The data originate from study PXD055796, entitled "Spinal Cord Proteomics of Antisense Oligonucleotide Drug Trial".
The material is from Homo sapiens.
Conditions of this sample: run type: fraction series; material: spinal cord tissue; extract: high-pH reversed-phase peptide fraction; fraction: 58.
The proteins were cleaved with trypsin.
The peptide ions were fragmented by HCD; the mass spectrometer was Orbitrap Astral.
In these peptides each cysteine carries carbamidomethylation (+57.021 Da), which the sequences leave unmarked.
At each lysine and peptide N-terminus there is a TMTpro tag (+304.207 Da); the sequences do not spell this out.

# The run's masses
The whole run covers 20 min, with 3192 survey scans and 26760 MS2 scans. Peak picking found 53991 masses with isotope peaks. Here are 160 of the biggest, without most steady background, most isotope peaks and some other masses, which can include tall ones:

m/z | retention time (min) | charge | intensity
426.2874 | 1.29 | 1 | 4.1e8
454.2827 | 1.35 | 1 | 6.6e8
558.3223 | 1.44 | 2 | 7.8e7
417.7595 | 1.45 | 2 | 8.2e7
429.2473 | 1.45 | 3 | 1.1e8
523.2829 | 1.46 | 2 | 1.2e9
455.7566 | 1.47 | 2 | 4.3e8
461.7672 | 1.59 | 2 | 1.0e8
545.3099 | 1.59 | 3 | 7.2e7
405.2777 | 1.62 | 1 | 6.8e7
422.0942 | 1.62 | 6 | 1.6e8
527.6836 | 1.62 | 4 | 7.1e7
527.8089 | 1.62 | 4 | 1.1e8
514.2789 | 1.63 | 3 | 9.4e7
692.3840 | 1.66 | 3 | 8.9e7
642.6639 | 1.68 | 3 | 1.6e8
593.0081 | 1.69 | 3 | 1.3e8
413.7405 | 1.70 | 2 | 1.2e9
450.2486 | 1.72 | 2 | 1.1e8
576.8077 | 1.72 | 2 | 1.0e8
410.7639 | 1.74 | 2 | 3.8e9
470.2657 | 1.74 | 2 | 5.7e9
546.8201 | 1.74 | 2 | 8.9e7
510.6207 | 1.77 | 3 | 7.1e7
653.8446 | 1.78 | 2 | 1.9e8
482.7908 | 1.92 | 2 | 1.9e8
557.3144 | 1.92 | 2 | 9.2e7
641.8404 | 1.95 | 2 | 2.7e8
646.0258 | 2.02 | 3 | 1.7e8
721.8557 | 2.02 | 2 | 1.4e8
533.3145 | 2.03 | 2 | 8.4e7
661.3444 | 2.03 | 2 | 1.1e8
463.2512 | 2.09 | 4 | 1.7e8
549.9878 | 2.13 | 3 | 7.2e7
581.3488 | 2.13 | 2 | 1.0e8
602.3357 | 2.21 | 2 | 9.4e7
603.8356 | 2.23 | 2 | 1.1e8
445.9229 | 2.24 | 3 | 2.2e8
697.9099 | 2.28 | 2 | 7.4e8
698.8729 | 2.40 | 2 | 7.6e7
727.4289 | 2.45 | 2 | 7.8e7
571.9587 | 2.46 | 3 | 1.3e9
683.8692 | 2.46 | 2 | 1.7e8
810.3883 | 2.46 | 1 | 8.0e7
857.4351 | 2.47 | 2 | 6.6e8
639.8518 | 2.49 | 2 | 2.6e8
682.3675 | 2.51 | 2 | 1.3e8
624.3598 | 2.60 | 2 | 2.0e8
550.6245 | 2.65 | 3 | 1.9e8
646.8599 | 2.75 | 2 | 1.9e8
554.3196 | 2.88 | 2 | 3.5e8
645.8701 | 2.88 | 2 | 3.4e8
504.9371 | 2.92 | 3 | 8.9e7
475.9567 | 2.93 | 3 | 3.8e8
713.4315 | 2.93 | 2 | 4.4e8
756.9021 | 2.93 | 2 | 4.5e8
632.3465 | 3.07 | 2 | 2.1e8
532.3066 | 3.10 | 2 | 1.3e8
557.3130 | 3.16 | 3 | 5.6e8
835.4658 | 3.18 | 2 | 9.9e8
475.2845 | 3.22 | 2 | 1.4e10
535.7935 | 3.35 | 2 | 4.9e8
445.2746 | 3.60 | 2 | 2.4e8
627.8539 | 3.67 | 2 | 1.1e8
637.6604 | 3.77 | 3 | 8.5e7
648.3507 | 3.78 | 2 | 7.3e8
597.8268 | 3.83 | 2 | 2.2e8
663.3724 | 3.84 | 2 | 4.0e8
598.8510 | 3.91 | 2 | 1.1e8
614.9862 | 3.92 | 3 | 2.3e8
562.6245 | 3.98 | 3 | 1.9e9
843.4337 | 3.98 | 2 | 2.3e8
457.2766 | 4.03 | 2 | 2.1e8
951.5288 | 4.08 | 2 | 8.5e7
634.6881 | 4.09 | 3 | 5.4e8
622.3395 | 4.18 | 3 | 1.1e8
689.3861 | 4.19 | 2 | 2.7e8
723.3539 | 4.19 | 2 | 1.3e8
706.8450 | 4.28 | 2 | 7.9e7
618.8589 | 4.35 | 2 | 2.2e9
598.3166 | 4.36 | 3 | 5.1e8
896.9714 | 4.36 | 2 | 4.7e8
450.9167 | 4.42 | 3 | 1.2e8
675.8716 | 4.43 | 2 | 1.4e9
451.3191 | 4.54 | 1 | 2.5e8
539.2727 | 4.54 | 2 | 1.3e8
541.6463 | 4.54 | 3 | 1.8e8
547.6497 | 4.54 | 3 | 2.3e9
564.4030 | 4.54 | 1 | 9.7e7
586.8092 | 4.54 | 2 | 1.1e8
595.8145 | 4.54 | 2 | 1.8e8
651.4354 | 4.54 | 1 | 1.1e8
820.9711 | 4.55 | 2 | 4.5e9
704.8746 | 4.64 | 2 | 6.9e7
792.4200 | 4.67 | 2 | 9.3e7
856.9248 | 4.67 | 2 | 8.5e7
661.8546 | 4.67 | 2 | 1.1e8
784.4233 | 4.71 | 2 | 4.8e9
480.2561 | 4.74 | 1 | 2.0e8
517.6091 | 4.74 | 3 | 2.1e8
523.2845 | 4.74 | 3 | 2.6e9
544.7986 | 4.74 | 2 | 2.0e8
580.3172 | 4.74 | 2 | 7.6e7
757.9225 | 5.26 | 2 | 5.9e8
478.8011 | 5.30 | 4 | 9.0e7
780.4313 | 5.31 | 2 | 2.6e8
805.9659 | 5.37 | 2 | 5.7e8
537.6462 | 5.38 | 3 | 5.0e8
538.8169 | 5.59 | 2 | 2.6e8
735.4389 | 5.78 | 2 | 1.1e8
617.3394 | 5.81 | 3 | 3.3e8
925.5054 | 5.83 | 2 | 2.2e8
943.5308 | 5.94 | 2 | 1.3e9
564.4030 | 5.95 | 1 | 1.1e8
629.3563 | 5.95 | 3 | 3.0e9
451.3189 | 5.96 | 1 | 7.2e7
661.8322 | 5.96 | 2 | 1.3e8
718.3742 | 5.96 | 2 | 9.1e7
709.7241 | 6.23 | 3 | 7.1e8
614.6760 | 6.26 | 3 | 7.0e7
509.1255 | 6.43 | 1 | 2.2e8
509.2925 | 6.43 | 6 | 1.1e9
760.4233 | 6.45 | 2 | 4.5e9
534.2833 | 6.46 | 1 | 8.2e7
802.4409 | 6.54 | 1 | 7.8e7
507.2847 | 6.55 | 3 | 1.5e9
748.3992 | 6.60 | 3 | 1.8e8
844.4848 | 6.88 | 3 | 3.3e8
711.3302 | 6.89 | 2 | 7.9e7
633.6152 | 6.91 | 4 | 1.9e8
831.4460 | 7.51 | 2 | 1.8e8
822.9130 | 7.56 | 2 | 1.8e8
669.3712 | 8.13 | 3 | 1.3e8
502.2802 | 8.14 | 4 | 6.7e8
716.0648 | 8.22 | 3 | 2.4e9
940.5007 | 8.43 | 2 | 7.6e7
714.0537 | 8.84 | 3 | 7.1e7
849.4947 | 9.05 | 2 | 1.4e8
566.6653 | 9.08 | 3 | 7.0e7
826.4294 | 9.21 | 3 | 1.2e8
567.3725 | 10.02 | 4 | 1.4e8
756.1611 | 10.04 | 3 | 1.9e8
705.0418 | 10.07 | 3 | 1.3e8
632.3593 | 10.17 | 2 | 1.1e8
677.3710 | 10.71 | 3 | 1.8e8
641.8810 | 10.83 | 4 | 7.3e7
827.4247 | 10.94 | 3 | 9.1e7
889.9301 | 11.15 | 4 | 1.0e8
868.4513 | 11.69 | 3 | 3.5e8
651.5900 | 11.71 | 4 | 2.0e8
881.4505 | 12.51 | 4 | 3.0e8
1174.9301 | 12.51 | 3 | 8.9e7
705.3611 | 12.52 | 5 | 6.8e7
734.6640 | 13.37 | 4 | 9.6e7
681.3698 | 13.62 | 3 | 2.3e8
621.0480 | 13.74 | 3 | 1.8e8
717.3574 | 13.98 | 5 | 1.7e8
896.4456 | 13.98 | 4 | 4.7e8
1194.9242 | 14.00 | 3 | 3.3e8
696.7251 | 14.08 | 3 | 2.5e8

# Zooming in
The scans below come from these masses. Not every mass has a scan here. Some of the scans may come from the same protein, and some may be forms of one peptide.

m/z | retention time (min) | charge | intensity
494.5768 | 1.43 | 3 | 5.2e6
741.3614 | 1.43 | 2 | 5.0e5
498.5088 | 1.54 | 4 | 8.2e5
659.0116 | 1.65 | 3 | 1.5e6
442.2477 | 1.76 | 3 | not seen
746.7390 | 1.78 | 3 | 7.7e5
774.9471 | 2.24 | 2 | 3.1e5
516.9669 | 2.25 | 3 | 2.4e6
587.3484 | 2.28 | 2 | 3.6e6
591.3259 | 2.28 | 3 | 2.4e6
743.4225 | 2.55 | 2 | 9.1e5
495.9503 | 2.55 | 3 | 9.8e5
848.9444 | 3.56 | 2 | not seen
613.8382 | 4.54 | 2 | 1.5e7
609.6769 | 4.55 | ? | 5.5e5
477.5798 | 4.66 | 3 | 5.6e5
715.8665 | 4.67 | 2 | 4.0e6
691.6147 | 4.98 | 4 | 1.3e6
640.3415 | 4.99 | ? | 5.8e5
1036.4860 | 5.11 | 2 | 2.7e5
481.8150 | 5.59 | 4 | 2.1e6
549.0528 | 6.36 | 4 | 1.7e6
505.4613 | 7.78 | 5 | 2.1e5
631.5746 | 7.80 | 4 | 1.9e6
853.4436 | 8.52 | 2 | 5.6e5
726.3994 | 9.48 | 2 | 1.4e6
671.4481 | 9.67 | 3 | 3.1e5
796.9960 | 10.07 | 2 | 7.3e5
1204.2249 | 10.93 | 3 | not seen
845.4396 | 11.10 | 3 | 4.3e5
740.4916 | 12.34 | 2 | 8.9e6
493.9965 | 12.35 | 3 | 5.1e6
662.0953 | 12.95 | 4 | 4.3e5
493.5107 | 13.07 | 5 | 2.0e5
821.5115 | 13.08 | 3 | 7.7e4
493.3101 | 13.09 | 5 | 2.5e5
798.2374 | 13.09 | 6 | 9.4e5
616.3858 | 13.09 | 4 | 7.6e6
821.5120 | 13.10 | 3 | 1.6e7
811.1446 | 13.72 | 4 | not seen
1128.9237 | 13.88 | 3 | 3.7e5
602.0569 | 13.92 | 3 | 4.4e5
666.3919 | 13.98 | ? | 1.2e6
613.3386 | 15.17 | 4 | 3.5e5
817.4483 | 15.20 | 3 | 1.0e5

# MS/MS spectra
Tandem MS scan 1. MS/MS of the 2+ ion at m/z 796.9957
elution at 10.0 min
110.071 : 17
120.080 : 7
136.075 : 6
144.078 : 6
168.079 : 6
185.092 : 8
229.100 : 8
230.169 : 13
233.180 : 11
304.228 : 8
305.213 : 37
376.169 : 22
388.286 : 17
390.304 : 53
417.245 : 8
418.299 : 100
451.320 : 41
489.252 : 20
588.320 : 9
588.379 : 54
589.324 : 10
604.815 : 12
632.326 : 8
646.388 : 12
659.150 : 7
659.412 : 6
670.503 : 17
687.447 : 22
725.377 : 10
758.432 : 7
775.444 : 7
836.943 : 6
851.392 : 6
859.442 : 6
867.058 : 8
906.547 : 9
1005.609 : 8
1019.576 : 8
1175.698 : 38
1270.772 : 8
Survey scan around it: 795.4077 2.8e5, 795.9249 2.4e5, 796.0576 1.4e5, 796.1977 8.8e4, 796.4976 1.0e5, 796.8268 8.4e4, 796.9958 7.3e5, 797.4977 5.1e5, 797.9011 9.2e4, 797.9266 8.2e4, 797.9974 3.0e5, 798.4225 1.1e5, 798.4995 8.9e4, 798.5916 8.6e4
Leading candidate: IPMFIVHK [almost certain]
Fragment annotation: 418.299 = b1 | 588.379 = y2 | 390.304 = a1 | 451.320 = y1 | 1175.698 = y7 | 305.213 = cleaved tag | 687.447 = y3 | 376.169 = int PMF | 489.252 = int PMFI | 110.071 = immonium H | 646.388 = b3 | 725.377 = int PMFIVH | 906.547 = b5 | 588.320 = int PMFIV | 229.100 = int PM | 1005.609 = b6 | 775.444 = b4-H2O | 120.080 = immonium F

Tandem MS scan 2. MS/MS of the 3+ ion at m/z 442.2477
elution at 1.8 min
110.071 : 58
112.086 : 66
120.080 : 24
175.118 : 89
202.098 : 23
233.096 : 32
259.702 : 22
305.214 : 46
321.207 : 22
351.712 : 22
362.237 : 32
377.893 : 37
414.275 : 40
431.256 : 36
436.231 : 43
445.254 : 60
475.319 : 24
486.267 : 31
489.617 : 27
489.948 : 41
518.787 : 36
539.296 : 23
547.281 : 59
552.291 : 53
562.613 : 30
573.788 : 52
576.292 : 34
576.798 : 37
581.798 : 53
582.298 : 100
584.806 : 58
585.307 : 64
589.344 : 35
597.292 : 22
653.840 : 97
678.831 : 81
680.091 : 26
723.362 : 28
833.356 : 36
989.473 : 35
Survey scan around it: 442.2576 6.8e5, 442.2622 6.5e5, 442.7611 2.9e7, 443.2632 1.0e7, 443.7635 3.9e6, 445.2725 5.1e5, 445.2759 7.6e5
Leading candidate: GLREEFNR [almost certain]
Fragment annotation: 175.118 = y1 | 112.086 = immonium R-NH3 | 445.254 = b5 2+ | 305.214 = cleaved tag | 436.231 = y3 | 518.787 = b6 2+ | 362.237 = b1 | 120.080 = immonium F | 475.319 = b2

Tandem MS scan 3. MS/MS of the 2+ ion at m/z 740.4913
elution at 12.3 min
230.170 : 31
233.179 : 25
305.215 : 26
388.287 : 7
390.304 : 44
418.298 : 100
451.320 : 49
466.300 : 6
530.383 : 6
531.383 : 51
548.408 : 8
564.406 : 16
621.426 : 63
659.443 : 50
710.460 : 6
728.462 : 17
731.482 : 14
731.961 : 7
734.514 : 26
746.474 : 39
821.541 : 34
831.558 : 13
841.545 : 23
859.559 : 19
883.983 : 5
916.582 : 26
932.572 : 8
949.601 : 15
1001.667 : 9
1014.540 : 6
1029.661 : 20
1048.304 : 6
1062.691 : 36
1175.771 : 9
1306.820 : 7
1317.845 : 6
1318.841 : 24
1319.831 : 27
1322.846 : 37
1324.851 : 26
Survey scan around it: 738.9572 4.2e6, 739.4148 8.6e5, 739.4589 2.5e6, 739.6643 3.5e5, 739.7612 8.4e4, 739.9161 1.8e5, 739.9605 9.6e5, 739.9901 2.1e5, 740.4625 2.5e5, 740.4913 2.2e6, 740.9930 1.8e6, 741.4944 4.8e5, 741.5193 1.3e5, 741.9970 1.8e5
Leading candidate: LLQSLGLK [almost certain]
Fragment annotation: 418.298 = b1 | 621.426 = y3 | 531.383 = b2 | 659.443 = b3 | 451.320 = y1 | 390.304 = a1 | 746.474 = b4 | 1062.691 = y7 | 821.541 = y5 | 916.582 = b6 | 305.215 = cleaved tag | 734.514 = y4 | 841.545 = b5-H2O | 1029.661 = b7 | 859.559 = b5 | 728.462 = b4-H2O | 564.406 = y2 | 949.601 = y6 | 731.482 = precursor-H2O 2+ | 831.558 = a5 | 1001.667 = a7 | 932.572 = y6-NH3 | 466.300 = y6-H2O 2+

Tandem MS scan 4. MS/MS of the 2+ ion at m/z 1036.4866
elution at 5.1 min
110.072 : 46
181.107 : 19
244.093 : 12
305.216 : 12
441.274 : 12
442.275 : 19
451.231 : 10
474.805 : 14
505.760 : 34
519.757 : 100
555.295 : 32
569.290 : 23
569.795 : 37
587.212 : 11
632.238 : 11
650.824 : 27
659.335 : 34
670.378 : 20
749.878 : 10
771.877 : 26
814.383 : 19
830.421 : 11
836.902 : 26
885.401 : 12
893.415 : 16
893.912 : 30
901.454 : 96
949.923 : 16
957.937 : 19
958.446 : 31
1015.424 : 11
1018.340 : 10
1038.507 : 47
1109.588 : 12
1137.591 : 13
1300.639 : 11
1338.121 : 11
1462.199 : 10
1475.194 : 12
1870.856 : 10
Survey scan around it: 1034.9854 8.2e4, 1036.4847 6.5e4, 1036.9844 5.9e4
Leading candidate: no peptide assigned

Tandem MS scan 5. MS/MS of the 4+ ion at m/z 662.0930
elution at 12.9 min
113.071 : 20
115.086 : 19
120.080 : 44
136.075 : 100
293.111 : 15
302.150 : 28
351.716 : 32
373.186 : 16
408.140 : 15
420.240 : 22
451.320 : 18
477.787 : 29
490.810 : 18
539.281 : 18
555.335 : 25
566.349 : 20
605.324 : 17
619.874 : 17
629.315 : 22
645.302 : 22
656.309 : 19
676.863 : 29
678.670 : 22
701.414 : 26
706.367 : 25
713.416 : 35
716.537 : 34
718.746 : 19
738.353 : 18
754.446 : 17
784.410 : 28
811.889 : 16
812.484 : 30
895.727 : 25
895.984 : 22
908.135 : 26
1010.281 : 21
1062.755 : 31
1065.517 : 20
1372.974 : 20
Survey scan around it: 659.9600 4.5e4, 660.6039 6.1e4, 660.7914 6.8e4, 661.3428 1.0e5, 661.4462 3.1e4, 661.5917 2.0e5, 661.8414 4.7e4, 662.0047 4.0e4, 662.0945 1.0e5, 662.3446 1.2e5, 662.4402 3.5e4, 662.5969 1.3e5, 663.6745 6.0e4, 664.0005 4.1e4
Leading candidate: DQGTYEDYVEGLRVFDK picked at isotope +3 [more likely than not]; alternatively DQ[Deamidated]GTYEDYVEGLRVFDK picked at isotope +2 [less likely]
The extra dalton could be deamidation or an isotope peak.
Fragment annotation under the best match: 136.075 = immonium Y | 120.080 = immonium F | 713.416 = y3 | 812.484 = y4 | 706.367 = b4 | 420.240 = b1 | 566.349 = y2 | 451.320 = y1 | 605.324 = b3 | 408.140 = int YED

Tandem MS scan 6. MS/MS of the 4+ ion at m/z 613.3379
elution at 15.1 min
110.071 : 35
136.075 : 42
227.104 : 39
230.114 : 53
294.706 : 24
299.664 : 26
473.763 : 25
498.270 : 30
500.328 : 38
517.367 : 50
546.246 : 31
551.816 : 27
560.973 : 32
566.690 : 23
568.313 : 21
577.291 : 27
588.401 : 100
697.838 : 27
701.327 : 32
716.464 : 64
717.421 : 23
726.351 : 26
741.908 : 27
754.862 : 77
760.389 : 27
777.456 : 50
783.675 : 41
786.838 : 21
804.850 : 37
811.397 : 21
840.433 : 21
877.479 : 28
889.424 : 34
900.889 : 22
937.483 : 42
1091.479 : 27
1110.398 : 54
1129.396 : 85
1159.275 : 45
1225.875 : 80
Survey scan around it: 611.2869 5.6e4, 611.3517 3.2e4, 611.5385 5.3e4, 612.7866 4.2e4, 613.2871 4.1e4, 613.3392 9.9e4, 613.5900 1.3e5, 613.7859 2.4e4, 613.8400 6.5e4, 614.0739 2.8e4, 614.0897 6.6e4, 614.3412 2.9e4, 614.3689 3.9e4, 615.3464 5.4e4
Leading candidate: VLAQLLGMVCDVRPQVHPN [highly likely]
Fragment annotation: 588.401 = b3 | 754.862 = y13 2+ | 716.464 = b4 | 230.114 = y2 | 517.367 = b2 | 110.071 = immonium H | 726.351 = y12 2+ | 473.763 = y8 2+ | 811.397 = y14 2+

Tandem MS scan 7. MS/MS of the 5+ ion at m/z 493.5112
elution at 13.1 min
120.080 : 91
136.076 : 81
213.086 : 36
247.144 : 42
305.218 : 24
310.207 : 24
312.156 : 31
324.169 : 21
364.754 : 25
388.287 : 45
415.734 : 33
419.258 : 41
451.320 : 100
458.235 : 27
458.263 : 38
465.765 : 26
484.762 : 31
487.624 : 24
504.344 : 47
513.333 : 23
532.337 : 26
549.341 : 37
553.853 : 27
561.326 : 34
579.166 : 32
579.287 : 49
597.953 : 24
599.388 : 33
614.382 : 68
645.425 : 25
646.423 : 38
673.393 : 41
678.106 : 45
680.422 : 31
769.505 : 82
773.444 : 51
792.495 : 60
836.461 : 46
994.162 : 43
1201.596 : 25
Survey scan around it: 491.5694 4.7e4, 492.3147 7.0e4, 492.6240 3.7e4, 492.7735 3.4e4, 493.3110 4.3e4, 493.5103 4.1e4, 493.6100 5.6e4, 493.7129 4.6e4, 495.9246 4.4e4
Leading candidate: NILFVITKPDVYK picked at isotope +1 [almost certain]
Fragment annotation: 451.320 = y1 | 120.080 = immonium F | 769.505 = b8 2+ | 136.076 = immonium Y | 614.382 = y2 | 792.495 = b4 | 504.344 = a2 | 419.258 = b1 | 646.423 = b3 isotope | 312.156 = int PDV | 532.337 = b2 | 645.425 = b3

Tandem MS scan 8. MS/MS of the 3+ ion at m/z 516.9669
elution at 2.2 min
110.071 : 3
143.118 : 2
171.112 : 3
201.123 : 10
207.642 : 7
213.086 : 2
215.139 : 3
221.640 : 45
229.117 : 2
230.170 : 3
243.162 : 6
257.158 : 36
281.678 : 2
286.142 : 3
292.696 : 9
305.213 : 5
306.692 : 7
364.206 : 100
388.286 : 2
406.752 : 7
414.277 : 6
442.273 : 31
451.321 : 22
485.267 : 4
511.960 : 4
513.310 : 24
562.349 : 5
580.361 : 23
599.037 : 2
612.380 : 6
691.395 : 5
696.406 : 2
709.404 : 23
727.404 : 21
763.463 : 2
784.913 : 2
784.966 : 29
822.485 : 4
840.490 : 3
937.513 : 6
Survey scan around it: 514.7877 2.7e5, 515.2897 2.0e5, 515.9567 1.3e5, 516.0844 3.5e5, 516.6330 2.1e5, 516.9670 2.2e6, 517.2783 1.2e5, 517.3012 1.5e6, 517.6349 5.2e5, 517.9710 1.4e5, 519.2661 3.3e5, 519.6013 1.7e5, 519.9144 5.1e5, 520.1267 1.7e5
Leading candidate: HAVDIEEK [almost certain]
Fragment annotation: 364.206 = b4 2+ | 221.640 = b1 2+ | 257.158 = b2 2+ | 442.273 = b1 | 513.310 = b2 | 580.361 = y2 | 709.404 = y3 | 451.321 = y1 | 727.404 = b4 | 201.123 = int DI-CO | 306.692 = b3 2+ | 937.513 = y5 | 414.277 = a1 | 612.380 = b3 | 562.349 = y2-H2O | 691.395 = y3-H2O | 305.213 = cleaved tag | 485.267 = b6 2+ | 822.485 = y4 | 110.071 = immonium H | 171.112 = int AV | 840.490 = b5 | 143.118 = int AV-CO | 229.117 = int DI | 281.678 = y2-H2O 2+

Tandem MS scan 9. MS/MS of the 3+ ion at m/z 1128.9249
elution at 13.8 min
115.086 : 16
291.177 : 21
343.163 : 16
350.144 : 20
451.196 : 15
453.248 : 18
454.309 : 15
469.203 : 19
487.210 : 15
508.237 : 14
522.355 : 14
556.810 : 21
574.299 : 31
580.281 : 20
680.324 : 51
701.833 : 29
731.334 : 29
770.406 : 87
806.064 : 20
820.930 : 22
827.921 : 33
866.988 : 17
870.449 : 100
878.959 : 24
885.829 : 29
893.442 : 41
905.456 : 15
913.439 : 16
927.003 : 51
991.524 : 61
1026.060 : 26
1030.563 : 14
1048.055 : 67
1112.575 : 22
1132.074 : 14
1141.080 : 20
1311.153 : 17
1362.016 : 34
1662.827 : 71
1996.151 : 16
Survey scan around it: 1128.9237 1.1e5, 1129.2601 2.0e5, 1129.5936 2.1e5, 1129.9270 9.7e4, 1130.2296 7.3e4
Leading candidate: KLDDQSEDEALELEGPLITPGSGSIY [highly likely]
Fragment annotation: 870.449 = b10 2+ | 770.406 = b8 2+ | 1048.055 = b13 2+ | 991.524 = b12 2+ | 927.003 = b11 2+ | 680.324 = y7 | 1112.575 = b14 2+ | 1141.080 = b15 2+ | 343.163 = int TPGS | 1132.074 = b15-H2O 2+ | 508.237 = y5-H2O

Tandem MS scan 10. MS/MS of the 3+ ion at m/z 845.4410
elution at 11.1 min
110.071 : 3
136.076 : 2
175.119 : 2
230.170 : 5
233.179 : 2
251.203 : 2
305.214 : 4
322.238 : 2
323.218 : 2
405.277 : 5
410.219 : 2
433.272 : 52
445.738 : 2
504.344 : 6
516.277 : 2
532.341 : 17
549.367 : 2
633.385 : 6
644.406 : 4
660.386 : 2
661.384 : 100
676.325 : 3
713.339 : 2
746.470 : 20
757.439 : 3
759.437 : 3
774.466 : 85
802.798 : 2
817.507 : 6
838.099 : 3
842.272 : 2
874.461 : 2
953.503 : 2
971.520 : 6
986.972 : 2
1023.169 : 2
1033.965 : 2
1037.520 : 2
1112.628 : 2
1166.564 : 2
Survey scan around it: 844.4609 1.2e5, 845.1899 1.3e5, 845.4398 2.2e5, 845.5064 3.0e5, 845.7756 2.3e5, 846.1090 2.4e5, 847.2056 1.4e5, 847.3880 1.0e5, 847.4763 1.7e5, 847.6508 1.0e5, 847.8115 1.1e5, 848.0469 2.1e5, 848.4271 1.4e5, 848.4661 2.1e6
Leading candidate: ALSCTAEEQGVLPDDLSGVIR [highly likely]
Fragment annotation: 971.520 = y9 | 305.214 = cleaved tag | 644.406 = y6 | 759.437 = y7 | 874.461 = y8 | 953.503 = y9-H2O | 1037.520 = b7 | 175.119 = y1 | 1166.564 = b8

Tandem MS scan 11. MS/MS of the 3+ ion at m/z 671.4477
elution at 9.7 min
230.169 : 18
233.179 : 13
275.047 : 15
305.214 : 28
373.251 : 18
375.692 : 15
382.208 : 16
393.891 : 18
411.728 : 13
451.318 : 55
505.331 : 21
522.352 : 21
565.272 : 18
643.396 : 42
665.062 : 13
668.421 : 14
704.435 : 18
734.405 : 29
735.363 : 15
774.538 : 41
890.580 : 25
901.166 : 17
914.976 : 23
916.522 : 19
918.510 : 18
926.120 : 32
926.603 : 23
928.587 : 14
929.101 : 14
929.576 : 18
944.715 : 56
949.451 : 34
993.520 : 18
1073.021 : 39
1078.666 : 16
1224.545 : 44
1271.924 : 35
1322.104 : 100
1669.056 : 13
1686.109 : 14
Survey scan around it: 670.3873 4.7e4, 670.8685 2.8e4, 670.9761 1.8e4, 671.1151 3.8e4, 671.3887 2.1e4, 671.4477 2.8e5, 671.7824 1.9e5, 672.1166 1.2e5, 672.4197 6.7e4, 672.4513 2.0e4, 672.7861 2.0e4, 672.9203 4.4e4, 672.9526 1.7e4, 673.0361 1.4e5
Leading candidate: SLSTLKPLLK [highly likely]
Fragment annotation: 451.318 = y1 | 774.538 = y4 | 305.214 = cleaved tag | 505.331 = b2 | 668.421 = b7 2+

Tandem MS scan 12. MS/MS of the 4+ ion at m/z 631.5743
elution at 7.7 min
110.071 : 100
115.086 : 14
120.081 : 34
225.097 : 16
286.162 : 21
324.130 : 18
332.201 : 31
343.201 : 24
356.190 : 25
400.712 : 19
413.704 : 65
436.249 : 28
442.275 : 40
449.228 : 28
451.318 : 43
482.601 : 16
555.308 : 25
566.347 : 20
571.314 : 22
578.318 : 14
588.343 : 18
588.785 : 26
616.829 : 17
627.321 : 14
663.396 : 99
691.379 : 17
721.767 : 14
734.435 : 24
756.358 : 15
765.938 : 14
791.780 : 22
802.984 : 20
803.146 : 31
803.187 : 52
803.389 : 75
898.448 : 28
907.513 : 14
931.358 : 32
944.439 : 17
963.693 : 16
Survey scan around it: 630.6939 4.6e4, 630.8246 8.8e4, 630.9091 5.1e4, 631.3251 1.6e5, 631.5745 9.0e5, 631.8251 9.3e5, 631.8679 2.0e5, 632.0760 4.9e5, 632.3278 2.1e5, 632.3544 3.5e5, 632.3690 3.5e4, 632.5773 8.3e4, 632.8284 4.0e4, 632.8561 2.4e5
Leading candidate: HER[Deamidated]DAFDTLFDHAPDK [highly likely]
Fragment annotation: 110.071 = immonium H | 663.396 = y3 | 413.704 = b4-NH3 2+ | 451.318 = y1 | 442.275 = b1 | 120.081 = immonium F | 332.201 = y3 2+ | 898.448 = y13 2+ | 436.249 = y5 2+ | 449.228 = b5-NH3 2+ | 588.785 = b7 2+ | 356.190 = b3-NH3 2+ | 734.435 = y4 | 571.314 = b2 | 286.162 = b2 2+ | 566.347 = y2 | 324.130 = int DHA | 627.321 = precursor-NH3 4+

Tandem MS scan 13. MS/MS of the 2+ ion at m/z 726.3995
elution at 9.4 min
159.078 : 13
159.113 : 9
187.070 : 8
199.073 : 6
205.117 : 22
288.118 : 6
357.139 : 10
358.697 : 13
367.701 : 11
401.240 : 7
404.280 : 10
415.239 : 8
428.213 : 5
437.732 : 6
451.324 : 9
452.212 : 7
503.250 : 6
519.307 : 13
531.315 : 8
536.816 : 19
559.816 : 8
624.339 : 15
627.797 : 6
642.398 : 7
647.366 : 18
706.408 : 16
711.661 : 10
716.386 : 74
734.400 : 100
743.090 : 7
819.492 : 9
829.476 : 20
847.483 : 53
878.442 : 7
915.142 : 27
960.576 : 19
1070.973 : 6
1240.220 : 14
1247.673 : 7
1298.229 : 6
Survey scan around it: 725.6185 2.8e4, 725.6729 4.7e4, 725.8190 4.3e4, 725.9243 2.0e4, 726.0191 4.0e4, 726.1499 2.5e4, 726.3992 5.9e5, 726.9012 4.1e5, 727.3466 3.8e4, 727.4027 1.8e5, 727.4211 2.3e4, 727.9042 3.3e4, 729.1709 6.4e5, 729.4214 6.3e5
Leading candidate: VDQSILTGESV [almost certain]
Fragment annotation: 734.400 = b4 | 716.386 = b4-H2O | 847.483 = b5 | 205.117 = y2 | 829.476 = b5-H2O | 960.576 = b6 | 647.366 = b3 | 519.307 = b2 | 159.078 = int TG | 404.280 = b1 | 819.492 = a5 | 187.070 = int GE | 1247.673 = b9 | 288.118 = int TGE

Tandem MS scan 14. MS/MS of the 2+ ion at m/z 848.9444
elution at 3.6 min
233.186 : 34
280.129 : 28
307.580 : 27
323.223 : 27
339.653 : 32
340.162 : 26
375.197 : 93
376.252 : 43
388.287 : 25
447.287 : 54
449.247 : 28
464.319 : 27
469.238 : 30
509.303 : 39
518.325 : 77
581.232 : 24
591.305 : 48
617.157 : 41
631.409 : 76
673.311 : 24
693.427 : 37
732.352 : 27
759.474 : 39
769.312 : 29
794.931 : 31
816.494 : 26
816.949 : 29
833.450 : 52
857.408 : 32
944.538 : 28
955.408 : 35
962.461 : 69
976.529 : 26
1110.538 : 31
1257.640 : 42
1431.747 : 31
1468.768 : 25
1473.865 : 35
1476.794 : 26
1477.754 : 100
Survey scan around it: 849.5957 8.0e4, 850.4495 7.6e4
Leading candidate: AAAIQTM[Oxidation]SLDAER [more likely than not]
Fragment annotation: 375.197 = y3 | 518.325 = b3 | 631.409 = b4 | 447.287 = b2 | 376.252 = b1 | 1257.640 = y12-CH4SO | 759.474 = b5 | 816.949 = precursor-CH4SO 2+ | 673.311 = y6-NH3

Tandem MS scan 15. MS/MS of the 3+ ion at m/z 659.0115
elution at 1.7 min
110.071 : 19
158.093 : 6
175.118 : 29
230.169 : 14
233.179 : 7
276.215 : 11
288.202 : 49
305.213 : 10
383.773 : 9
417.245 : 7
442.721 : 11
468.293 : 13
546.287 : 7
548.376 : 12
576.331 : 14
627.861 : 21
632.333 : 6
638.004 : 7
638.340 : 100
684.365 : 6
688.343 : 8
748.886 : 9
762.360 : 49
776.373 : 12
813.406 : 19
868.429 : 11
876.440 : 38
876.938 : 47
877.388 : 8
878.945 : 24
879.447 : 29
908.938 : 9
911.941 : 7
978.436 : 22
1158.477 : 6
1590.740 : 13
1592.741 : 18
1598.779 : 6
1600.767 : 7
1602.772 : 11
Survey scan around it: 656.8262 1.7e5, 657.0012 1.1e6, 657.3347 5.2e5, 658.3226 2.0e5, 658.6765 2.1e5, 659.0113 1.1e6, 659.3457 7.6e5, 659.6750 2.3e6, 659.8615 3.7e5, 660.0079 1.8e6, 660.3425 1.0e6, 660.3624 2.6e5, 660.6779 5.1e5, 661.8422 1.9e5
Leading candidate: MHDSHLGSEEPK [about even]
Fragment annotation: 110.071 = immonium H | 548.376 = y2 | 305.213 = cleaved tag | 688.343 = b3

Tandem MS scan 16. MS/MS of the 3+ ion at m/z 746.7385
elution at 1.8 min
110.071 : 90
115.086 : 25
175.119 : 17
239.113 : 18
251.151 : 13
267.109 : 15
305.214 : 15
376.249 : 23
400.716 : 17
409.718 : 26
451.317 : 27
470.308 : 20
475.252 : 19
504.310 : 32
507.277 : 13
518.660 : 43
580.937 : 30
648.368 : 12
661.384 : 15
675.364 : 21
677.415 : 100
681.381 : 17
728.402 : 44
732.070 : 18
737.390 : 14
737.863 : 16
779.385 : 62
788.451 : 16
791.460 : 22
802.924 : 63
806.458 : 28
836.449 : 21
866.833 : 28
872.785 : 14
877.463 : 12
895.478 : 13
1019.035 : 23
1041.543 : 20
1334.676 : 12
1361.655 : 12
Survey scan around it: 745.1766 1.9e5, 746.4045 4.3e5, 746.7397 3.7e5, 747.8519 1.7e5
Leading candidate: AQGSTSSTRLHEPEK picked at isotope +2 [highly likely]
Fragment annotation: 677.415 = y3 | 110.071 = immonium H | 504.310 = b2 | 806.458 = y4 | 451.317 = y1 | 376.249 = b1 | 836.449 = b6 | 788.451 = y4-H2O | 305.214 = cleaved tag | 648.368 = b4

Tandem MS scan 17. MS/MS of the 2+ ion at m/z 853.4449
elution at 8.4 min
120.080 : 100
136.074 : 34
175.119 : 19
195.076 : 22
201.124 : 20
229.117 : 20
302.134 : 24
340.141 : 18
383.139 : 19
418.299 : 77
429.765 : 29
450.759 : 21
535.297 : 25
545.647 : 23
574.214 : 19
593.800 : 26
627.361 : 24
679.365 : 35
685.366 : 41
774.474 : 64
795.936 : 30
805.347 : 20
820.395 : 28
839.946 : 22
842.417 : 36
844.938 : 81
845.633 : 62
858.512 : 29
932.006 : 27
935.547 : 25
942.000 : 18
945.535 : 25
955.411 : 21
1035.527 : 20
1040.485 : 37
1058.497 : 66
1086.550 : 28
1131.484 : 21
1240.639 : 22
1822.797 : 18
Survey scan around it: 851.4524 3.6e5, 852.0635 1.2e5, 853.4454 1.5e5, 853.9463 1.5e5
Leading candidate: unidentified

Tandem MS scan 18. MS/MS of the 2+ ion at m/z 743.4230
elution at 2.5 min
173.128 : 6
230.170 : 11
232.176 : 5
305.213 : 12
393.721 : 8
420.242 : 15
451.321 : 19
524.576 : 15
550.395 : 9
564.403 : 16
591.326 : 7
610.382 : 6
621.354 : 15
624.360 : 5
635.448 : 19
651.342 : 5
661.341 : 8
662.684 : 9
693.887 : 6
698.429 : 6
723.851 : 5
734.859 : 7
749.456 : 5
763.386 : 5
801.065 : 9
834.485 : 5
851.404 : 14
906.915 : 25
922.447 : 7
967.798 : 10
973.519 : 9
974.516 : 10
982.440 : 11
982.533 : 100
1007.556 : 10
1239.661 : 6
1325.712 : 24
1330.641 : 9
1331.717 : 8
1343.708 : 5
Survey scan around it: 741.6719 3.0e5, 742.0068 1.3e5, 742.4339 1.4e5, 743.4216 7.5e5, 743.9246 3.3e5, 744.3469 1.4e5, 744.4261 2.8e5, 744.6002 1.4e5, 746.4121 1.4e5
Leading candidate: DASTGDAIK [almost certain]
Fragment annotation: 451.321 = y1 | 635.448 = y3 | 564.403 = y2 | 420.242 = b1 | 851.404 = b6 | 305.213 = cleaved tag | 661.341 = b4-H2O | 922.447 = b7

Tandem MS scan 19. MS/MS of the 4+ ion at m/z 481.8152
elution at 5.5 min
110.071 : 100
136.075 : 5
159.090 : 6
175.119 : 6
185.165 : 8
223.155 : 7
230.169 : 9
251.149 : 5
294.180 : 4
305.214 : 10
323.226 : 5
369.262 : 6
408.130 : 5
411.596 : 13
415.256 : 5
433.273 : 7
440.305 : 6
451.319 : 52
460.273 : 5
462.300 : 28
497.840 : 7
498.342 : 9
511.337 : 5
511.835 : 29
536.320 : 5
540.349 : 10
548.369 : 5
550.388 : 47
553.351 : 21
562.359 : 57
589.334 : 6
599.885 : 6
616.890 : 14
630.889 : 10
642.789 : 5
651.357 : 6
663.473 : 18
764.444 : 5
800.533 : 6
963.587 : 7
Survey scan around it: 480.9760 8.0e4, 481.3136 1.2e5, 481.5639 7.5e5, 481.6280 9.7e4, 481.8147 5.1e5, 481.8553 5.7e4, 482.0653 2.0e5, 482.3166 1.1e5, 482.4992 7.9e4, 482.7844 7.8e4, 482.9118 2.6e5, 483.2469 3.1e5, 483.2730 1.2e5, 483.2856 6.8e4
Leading candidate: KWVTHLVK picked at isotope +1 [almost certain]
Fragment annotation: 110.071 = immonium H | 562.359 = b4 2+ | 451.319 = y1 | 550.388 = y2 | 511.835 = b3 2+ | 462.300 = b2 2+ | 553.351 = b4-H2O 2+ | 663.473 = y3 | 630.889 = b5 2+ | 305.214 = cleaved tag | 223.155 = int HL-CO | 800.533 = y4 | 369.262 = b1 2+ | 159.090 = immonium W | 251.149 = int HL

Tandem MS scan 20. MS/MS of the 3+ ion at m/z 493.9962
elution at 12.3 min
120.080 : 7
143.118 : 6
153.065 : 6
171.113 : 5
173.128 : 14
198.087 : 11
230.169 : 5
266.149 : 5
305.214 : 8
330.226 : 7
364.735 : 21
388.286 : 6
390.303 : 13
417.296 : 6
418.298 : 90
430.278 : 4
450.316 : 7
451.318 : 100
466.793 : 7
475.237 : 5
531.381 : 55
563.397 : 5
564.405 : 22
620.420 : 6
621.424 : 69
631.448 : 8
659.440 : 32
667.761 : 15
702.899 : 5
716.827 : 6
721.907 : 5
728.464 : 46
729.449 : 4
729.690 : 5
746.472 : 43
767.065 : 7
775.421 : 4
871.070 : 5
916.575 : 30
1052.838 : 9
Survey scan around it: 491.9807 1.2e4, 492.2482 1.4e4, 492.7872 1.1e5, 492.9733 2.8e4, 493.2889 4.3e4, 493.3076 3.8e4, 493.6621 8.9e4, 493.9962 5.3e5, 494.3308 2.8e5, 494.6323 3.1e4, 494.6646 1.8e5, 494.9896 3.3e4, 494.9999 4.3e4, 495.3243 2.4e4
The same neutral mass as scan 3, at another charge and at about the same time. Shared peaks include that scan's b1, b2, b3, b4, b6, y1, y2 and y3.
Leading candidate: LLQSLGLK [almost certain]
Fragment annotation: 451.318 = y1 | 418.298 = b1 | 621.424 = y3 | 531.381 = b2 | 728.464 = b4-H2O | 746.472 = b4 | 659.440 = b3 | 916.575 = b6 | 564.405 = y2 | 390.303 = a1 | 631.448 = a3 | 305.214 = cleaved tag | 466.793 = y6-NH3 2+ | 143.118 = int LG-CO | 171.113 = int LG | 729.449 = b4-NH3

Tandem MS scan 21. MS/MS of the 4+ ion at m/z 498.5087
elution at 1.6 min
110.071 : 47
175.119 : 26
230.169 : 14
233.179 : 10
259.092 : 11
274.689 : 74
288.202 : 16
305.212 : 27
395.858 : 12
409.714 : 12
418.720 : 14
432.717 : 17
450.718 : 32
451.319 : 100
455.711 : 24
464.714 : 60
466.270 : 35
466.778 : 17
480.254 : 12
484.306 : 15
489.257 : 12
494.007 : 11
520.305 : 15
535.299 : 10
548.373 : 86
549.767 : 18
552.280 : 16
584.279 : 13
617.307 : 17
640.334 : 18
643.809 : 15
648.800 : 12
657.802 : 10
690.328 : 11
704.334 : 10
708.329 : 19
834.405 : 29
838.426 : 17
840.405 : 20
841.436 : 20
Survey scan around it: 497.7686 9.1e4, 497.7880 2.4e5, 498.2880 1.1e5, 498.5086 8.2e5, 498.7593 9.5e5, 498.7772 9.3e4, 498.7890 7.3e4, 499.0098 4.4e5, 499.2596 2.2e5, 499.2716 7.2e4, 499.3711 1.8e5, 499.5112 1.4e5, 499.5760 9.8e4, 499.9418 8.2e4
Leading candidate: M[Oxidation]HDSHLGSEEPK [almost certain]
Fragment annotation: 451.319 = y1 | 548.373 = y2 | 274.689 = y2 2+ | 464.714 = b5 2+ | 110.071 = immonium H | 305.212 = cleaved tag | 455.711 = b5-H2O 2+ | 549.767 = b7 2+ | 640.334 = b3-CH4SO | 584.279 = b8-H2O 2+ | 395.858 = b8 3+ | 648.800 = b9-H2O 2+ | 259.092 = int EE | 494.007 = precursor-H2O 4+ | 657.802 = b9 2+ | 704.334 = b3

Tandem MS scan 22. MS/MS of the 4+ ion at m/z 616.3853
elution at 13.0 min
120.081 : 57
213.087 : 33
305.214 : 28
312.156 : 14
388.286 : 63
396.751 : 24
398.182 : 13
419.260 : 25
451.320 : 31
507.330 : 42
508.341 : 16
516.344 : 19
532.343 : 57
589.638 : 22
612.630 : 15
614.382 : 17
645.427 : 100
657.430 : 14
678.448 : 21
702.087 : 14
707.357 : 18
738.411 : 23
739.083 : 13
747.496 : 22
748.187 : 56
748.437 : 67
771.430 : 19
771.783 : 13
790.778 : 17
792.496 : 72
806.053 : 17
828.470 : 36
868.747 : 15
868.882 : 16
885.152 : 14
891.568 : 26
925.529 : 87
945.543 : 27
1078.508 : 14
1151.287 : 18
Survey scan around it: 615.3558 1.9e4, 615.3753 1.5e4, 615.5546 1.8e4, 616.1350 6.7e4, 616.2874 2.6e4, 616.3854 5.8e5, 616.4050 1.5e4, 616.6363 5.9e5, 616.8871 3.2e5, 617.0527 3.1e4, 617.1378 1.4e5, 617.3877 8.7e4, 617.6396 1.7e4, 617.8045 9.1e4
Leading candidate: NILFVITKPDVYK [almost certain]
Fragment annotation: 645.427 = b3 | 925.529 = y5 | 792.496 = b4 | 120.081 = immonium F | 532.343 = b2 | 828.470 = y4 | 213.087 = int PD | 451.320 = y1 | 305.214 = cleaved tag | 891.568 = b5 | 419.260 = b1 | 614.382 = y2 | 312.156 = int PDV

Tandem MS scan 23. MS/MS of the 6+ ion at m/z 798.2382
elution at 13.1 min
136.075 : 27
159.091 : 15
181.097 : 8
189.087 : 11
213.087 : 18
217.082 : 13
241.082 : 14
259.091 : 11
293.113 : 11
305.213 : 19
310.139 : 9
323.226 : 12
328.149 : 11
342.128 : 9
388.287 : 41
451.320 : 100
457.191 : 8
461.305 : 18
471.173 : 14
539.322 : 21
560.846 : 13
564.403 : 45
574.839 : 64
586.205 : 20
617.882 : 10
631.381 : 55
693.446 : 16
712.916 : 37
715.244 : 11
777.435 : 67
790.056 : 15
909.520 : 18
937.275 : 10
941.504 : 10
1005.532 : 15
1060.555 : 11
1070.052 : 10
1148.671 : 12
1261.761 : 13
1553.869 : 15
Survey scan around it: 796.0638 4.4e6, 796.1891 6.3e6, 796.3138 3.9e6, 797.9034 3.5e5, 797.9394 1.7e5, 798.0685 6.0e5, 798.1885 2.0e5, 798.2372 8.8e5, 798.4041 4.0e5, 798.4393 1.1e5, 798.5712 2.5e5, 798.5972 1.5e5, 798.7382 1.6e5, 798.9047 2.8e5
Leading candidate: RFEIINAIYEPTEEECEWKPDEEDEISEELK picked at isotope +2 [highly likely]
Fragment annotation: 451.320 = y1 | 777.435 = b10 2+ | 574.839 = b7 2+ | 631.381 = b8 2+ | 564.403 = y2 | 712.916 = b9 2+ | 136.075 = immonium Y | 539.322 = b6 2+ | 305.213 = cleaved tag | 909.520 = y5 | 213.087 = int PD | 693.446 = y3 | 159.091 = immonium W | 1005.532 = b14 2+ | 1553.869 = b10 | 471.173 = int PDEE | 241.082 = int EE-H2O | 1261.761 = b8 | 217.082 = int SE | 1148.671 = b7 | 293.113 = int YE | 715.244 = int PDEEDE | 189.087 = int SE-CO | 328.149 = int EPT | 259.091 = int EE | 1070.052 = b15 2+ | 310.139 = int EPT-H2O | 342.128 = int PDE | 457.191 = int EPTE

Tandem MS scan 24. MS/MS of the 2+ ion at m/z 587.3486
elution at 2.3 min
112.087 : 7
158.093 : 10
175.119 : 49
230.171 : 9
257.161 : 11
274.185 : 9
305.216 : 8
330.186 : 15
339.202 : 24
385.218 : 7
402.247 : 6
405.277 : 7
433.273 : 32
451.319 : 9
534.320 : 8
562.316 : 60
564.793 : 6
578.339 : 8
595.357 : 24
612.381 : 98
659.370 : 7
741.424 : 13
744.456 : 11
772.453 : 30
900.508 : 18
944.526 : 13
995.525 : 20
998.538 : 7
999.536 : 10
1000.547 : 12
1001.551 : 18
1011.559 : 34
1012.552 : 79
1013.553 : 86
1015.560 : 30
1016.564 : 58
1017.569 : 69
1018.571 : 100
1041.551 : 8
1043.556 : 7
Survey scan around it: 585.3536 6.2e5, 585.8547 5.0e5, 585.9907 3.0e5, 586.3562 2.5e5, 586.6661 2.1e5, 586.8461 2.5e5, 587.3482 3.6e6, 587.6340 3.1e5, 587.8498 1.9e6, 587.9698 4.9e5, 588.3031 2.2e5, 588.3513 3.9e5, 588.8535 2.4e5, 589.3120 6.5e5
Leading candidate: QEPLQVR [almost certain]
Fragment annotation: 612.381 = y5 | 562.316 = b2 | 175.119 = y1 | 433.273 = b1 | 772.453 = b4 | 595.357 = y5-NH3 | 339.202 = int PLQ | 900.508 = b5 | 741.424 = y6 | 257.161 = y2-NH3 | 744.456 = a4 | 158.093 = y1-NH3 | 274.185 = y2 | 578.339 = precursor-H2O 2+ | 305.216 = cleaved tag | 534.320 = a2 | 405.277 = a1 | 112.087 = immonium R-NH3 | 659.370 = b3 | 385.218 = y3-NH3 | 402.247 = y3

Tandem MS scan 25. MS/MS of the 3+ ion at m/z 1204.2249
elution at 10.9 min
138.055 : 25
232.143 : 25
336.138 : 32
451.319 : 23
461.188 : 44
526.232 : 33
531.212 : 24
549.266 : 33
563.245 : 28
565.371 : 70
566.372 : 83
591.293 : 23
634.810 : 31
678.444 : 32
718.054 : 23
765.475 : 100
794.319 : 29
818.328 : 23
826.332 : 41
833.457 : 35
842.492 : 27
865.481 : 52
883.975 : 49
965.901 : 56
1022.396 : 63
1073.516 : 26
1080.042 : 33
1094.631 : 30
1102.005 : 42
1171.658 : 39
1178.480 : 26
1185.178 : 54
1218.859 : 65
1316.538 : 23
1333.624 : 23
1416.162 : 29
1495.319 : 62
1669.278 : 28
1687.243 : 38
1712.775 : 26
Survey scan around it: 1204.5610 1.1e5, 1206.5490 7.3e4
Leading candidate: DSDCSSLCTSESMDYGTNLSTDLSLNK picked at isotope +2 [about even]
Fragment annotation: 765.475 = y4 | 566.372 = y2 isotope | 565.371 = y2 | 865.481 = y13 2+ | 678.444 = y3 | 1094.631 = y7 | 451.319 = y1

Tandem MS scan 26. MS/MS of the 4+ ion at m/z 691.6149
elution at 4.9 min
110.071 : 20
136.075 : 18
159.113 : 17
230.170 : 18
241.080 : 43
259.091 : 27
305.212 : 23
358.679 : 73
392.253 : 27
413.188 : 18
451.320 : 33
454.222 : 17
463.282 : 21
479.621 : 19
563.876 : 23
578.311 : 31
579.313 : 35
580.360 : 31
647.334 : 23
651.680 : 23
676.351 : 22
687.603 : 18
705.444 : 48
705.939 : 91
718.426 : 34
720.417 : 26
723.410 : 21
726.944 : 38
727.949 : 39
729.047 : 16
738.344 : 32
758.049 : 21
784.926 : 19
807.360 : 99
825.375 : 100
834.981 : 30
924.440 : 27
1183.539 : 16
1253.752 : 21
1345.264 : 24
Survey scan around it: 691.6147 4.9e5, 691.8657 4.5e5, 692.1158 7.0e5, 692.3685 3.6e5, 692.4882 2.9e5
Leading candidate: SADCSVEEEPWKR[Deamidated]EK [highly likely]
Fragment annotation: 825.375 = b5 | 807.360 = b5-H2O | 726.944 = y6 2+ | 718.426 = y6-NH3 2+ | 451.320 = y1 | 738.344 = b4 | 580.360 = y2 | 578.311 = b3 | 392.253 = b1 | 924.440 = b6 | 720.417 = y3-NH3 | 305.212 = cleaved tag | 463.282 = b2

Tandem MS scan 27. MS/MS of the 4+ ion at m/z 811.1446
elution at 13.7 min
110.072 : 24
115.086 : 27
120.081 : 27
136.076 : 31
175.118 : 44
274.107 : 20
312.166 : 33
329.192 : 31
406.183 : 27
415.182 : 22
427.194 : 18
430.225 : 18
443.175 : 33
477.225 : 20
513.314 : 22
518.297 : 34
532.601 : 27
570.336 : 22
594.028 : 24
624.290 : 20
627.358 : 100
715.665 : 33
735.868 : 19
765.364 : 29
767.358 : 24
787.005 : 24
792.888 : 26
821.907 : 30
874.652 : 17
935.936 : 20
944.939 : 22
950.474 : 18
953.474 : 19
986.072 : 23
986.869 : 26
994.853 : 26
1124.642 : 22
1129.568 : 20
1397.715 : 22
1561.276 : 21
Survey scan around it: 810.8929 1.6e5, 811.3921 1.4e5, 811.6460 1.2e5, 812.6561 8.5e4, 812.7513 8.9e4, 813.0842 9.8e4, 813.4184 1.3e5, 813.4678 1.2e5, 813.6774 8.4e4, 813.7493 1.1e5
Leading candidate: no confident match

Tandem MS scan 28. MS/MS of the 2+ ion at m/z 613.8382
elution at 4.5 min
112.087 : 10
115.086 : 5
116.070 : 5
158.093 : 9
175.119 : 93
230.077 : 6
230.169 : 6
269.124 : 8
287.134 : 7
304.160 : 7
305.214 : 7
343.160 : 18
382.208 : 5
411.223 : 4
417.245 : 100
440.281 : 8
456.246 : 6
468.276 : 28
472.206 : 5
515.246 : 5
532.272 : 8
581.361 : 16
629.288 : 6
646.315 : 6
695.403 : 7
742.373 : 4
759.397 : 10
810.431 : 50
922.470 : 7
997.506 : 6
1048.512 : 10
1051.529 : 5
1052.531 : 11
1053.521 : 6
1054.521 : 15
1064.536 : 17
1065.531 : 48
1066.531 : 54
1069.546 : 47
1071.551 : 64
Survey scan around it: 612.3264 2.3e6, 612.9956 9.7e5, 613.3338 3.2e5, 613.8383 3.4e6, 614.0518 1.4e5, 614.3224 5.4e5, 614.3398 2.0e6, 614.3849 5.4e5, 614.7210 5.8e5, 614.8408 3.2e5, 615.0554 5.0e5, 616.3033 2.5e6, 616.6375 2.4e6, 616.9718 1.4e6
Leading candidate: YLNDLER [almost certain]
Fragment annotation: 417.245 = y3 | 175.119 = y1 | 810.431 = b4 | 468.276 = b1 | 343.160 = int LND | 581.361 = b2 | 759.397 = y6 | 112.087 = immonium R-NH3 | 158.093 = y1-NH3 | 532.272 = y4 | 440.281 = a1 | 305.214 = cleaved tag | 695.403 = b3 | 287.134 = y2-NH3 | 304.160 = y2 | 629.288 = y5-NH3 | 646.315 = y5 | 230.077 = int ND | 456.246 = int LNDL | 472.206 = int NDLE | 515.246 = y4-NH3 | 742.373 = y6-NH3

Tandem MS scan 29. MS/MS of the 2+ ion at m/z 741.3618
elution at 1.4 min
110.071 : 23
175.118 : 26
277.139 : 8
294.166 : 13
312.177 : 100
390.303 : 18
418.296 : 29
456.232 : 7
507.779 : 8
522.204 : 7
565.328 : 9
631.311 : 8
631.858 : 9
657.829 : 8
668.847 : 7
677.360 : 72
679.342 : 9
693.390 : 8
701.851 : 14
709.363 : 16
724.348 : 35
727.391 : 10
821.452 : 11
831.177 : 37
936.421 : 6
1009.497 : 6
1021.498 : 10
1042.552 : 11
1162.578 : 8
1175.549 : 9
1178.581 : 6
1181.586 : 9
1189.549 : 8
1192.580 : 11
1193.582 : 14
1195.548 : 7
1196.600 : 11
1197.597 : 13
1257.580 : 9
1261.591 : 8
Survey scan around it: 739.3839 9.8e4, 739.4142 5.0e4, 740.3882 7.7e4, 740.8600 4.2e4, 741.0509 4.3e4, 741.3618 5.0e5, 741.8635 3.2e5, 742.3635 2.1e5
Leading candidate: IM[Oxidation]QQM[Oxidation]SDHR [almost certain]
Fragment annotation: 312.177 = y2 | 418.296 = b1 | 175.118 = y1 | 110.071 = immonium H | 390.303 = a1 | 709.363 = precursor-CH4SO 2+ | 294.166 = y2-H2O | 821.452 = b4 | 565.328 = b2 | 693.390 = b3

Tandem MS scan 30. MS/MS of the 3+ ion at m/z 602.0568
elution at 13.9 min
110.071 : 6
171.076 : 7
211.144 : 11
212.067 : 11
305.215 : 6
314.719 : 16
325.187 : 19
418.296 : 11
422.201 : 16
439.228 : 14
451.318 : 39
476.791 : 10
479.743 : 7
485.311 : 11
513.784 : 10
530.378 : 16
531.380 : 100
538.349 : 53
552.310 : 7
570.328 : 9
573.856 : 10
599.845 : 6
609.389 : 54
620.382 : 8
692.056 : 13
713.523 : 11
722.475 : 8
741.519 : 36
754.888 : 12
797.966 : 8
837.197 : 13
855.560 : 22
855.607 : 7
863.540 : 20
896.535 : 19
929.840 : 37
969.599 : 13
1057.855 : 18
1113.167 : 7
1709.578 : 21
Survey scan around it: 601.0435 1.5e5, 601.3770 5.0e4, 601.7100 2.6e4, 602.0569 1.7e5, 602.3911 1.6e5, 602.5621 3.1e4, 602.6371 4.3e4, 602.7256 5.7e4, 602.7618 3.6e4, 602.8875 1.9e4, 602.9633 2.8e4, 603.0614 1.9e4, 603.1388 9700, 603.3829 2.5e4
Leading candidate: ILPLNNLLASK [almost certain]
Fragment annotation: 531.380 = b2 | 609.389 = y3 | 538.349 = y2 | 451.318 = y1 | 741.519 = b4 | 855.560 = b5 | 325.187 = int PLN | 439.228 = int PLNN | 969.599 = b6 | 713.523 = a4 | 211.144 = int LP | 418.296 = b1 | 722.475 = y4 | 552.310 = int PLNNL | 305.215 = cleaved tag

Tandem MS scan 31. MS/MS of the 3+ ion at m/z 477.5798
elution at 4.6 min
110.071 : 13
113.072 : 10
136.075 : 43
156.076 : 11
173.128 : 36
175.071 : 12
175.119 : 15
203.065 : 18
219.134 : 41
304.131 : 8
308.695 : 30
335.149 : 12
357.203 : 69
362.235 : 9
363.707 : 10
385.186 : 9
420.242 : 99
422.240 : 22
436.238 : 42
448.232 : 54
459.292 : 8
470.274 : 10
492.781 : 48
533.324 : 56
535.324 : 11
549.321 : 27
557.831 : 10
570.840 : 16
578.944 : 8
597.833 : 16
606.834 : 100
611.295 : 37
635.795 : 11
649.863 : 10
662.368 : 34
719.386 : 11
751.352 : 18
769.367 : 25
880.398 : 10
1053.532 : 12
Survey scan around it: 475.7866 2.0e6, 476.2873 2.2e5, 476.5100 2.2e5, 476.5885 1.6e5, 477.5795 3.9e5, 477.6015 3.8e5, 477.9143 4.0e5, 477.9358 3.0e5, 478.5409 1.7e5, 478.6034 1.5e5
Leading candidate: DLEGTYLCR [almost certain]
Fragment annotation: 420.242 = b1 | 533.324 = b2 | 448.232 = y3 | 136.075 = immonium Y | 611.295 = y4 | 662.368 = b3 | 769.367 = y6 | 751.352 = y6-H2O | 175.119 = y1 | 335.149 = y2 | 719.386 = b4 | 880.398 = y7-H2O | 385.186 = y6 2+

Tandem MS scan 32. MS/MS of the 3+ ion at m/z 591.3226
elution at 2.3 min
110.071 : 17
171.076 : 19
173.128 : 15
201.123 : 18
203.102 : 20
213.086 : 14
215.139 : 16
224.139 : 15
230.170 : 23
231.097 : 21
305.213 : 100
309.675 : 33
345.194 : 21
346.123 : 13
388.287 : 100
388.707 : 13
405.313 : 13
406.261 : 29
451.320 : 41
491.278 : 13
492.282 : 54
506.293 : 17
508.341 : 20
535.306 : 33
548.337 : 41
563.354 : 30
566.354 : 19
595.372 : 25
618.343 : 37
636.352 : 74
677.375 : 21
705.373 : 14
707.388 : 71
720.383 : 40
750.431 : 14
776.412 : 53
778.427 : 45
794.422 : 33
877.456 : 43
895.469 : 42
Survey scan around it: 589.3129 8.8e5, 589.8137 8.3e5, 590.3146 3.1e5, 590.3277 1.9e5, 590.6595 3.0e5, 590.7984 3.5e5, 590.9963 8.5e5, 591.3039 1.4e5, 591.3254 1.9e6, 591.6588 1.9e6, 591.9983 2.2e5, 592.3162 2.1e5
Leading candidate: TETASTVTEN[Ammonia-loss]K [more likely than not]
Fragment annotation: 305.213 = cleaved tag | 636.352 = b3 | 707.388 = b4 | 776.412 = b5-H2O | 778.427 = y4 | 877.456 = b6-H2O | 895.469 = b6 | 451.320 = y1 | 548.337 = y2 | 618.343 = b3-H2O | 535.306 = b2 | 794.422 = b5 | 406.261 = b1 | 677.375 = y3 | 231.097 = int ET | 203.102 = int ET-CO | 201.123 = int TV | 173.128 = int TV-CO | 213.086 = int ET-H2O

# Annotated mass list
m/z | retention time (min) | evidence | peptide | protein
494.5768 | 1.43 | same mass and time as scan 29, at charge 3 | IM[Oxidation]QQM[Oxidation]SDHR | DDAH1
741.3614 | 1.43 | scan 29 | IM[Oxidation]QQM[Oxidation]SDHR | DDAH1
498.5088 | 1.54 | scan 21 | M[Oxidation]HDSHLGSEEPK | SLC1A2
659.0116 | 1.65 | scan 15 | MHDSHLGSEEPK (uncertain) | SLC1A2, if the peptide is right
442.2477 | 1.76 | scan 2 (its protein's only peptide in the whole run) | GLREEFNR | PIK3C2B (rests on one peptide)
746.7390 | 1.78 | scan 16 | AQGSTSSTRLHEPEK picked at isotope +2 | SIRPA
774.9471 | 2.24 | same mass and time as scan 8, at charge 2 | HAVDIEEK | SEPTIN4
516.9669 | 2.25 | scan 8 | HAVDIEEK | SEPTIN4
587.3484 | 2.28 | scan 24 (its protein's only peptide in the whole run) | QEPLQVR | SLC30A9 (rests on one peptide)
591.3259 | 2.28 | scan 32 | TETASTVTEN[Ammonia-loss]K (uncertain) | SIRPA, if the peptide is right
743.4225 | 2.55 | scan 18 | DASTGDAIK | FERMT2
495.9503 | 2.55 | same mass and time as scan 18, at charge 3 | DASTGDAIK | FERMT2
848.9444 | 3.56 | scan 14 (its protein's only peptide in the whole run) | AAAIQTM[Oxidation]SLDAER (uncertain) | SEMA7A, if the peptide is right (rests on one peptide)
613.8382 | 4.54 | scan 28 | YLNDLER | GNAI2 (or a close relative)
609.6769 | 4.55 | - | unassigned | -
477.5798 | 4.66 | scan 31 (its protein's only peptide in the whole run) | DLEGTYLCR | ICAM1 (rests on one peptide)
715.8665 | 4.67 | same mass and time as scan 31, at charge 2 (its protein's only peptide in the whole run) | DLEGTYLCR | ICAM1 (rests on one peptide)
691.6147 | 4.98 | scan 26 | SADCSVEEEPWKR[Deamidated]EK | SLC1A2
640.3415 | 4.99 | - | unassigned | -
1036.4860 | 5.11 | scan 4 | unassigned | -
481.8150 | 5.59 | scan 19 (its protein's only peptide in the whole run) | KWVTHLVK picked at isotope +1 | ROCK1 (rests on one peptide)
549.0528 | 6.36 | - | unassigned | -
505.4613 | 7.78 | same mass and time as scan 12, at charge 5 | HER[Deamidated]DAFDTLFDHAPDK | PARVA
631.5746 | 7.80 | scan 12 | HER[Deamidated]DAFDTLFDHAPDK | PARVA
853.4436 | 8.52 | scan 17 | unassigned | -
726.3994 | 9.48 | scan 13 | VDQSILTGESV | ATP2A2 (or a close relative)
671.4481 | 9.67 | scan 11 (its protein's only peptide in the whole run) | SLSTLKPLLK | PYROXD2 (rests on one peptide)
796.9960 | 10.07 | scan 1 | IPMFIVHK | PREP
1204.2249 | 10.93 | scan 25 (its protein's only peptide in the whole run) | DSDCSSLCTSESMDYGTNLSTDLSLNK picked at isotope +2 (uncertain) | STK10, if the peptide is right (rests on one peptide)
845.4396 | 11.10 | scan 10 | ALSCTAEEQGVLPDDLSGVIR | GNAI2
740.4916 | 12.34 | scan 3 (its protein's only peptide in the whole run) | LLQSLGLK | MVP (rests on one peptide)
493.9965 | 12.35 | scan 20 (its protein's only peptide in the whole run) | LLQSLGLK | MVP (rests on one peptide)
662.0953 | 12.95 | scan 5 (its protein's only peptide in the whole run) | DQGTYEDYVEGLRVFDK picked at isotope +3 (uncertain) | MYL6, if the peptide is right (rests on one peptide)
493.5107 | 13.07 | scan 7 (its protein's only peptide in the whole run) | NILFVITKPDVYK picked at isotope +1 | NACA (or a close relative) (rests on one peptide)
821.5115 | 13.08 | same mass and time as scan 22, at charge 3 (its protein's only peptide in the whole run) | NILFVITKPDVYK | NACA (or a close relative) (rests on one peptide)
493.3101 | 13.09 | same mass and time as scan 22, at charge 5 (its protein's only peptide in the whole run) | NILFVITKPDVYK | NACA (or a close relative) (rests on one peptide)
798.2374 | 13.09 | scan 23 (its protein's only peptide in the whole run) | RFEIINAIYEPTEEECEWKPDEEDEISEELK picked at isotope +2 | NAP1L1 (rests on one peptide)
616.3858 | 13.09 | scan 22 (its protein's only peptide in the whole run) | NILFVITKPDVYK | NACA (or a close relative) (rests on one peptide)
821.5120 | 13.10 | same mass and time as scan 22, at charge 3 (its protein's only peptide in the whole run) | NILFVITKPDVYK | NACA (or a close relative) (rests on one peptide)
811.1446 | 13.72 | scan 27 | unassigned | -
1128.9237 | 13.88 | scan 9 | KLDDQSEDEALELEGPLITPGSGSIY | FERMT2
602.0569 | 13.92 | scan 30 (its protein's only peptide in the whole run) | ILPLNNLLASK | GABRA3 (rests on one peptide)
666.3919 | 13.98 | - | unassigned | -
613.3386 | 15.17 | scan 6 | VLAQLLGMVCDVRPQVHPN | ATP6V1G2
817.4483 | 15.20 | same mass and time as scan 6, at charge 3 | VLAQLLGMVCDVRPQVHPN | ATP6V1G2

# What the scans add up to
- Scans 9 and 18: 2 peptides of Fermitin family homolog 2 (FERMT2, Q96AC1). These scans cover residues 154-179 and 597-605 of its 680 residues.
- Scans 10 and 28: 2 peptides of Guanine nucleotide-binding protein G(i) subunit alpha-2 (GNAI2, P04899). These scans cover residues 109-129 and 156-162 of its 355 residues. 1 of the peptides could also come from a close relative.
- Scans 21 and 26: 2 peptides of Excitatory amino acid transporter 2 (SLC1A2, P43004). These scans cover residues 18-29 and 560-574 of its 574 residues. Scan 15 may belong here too.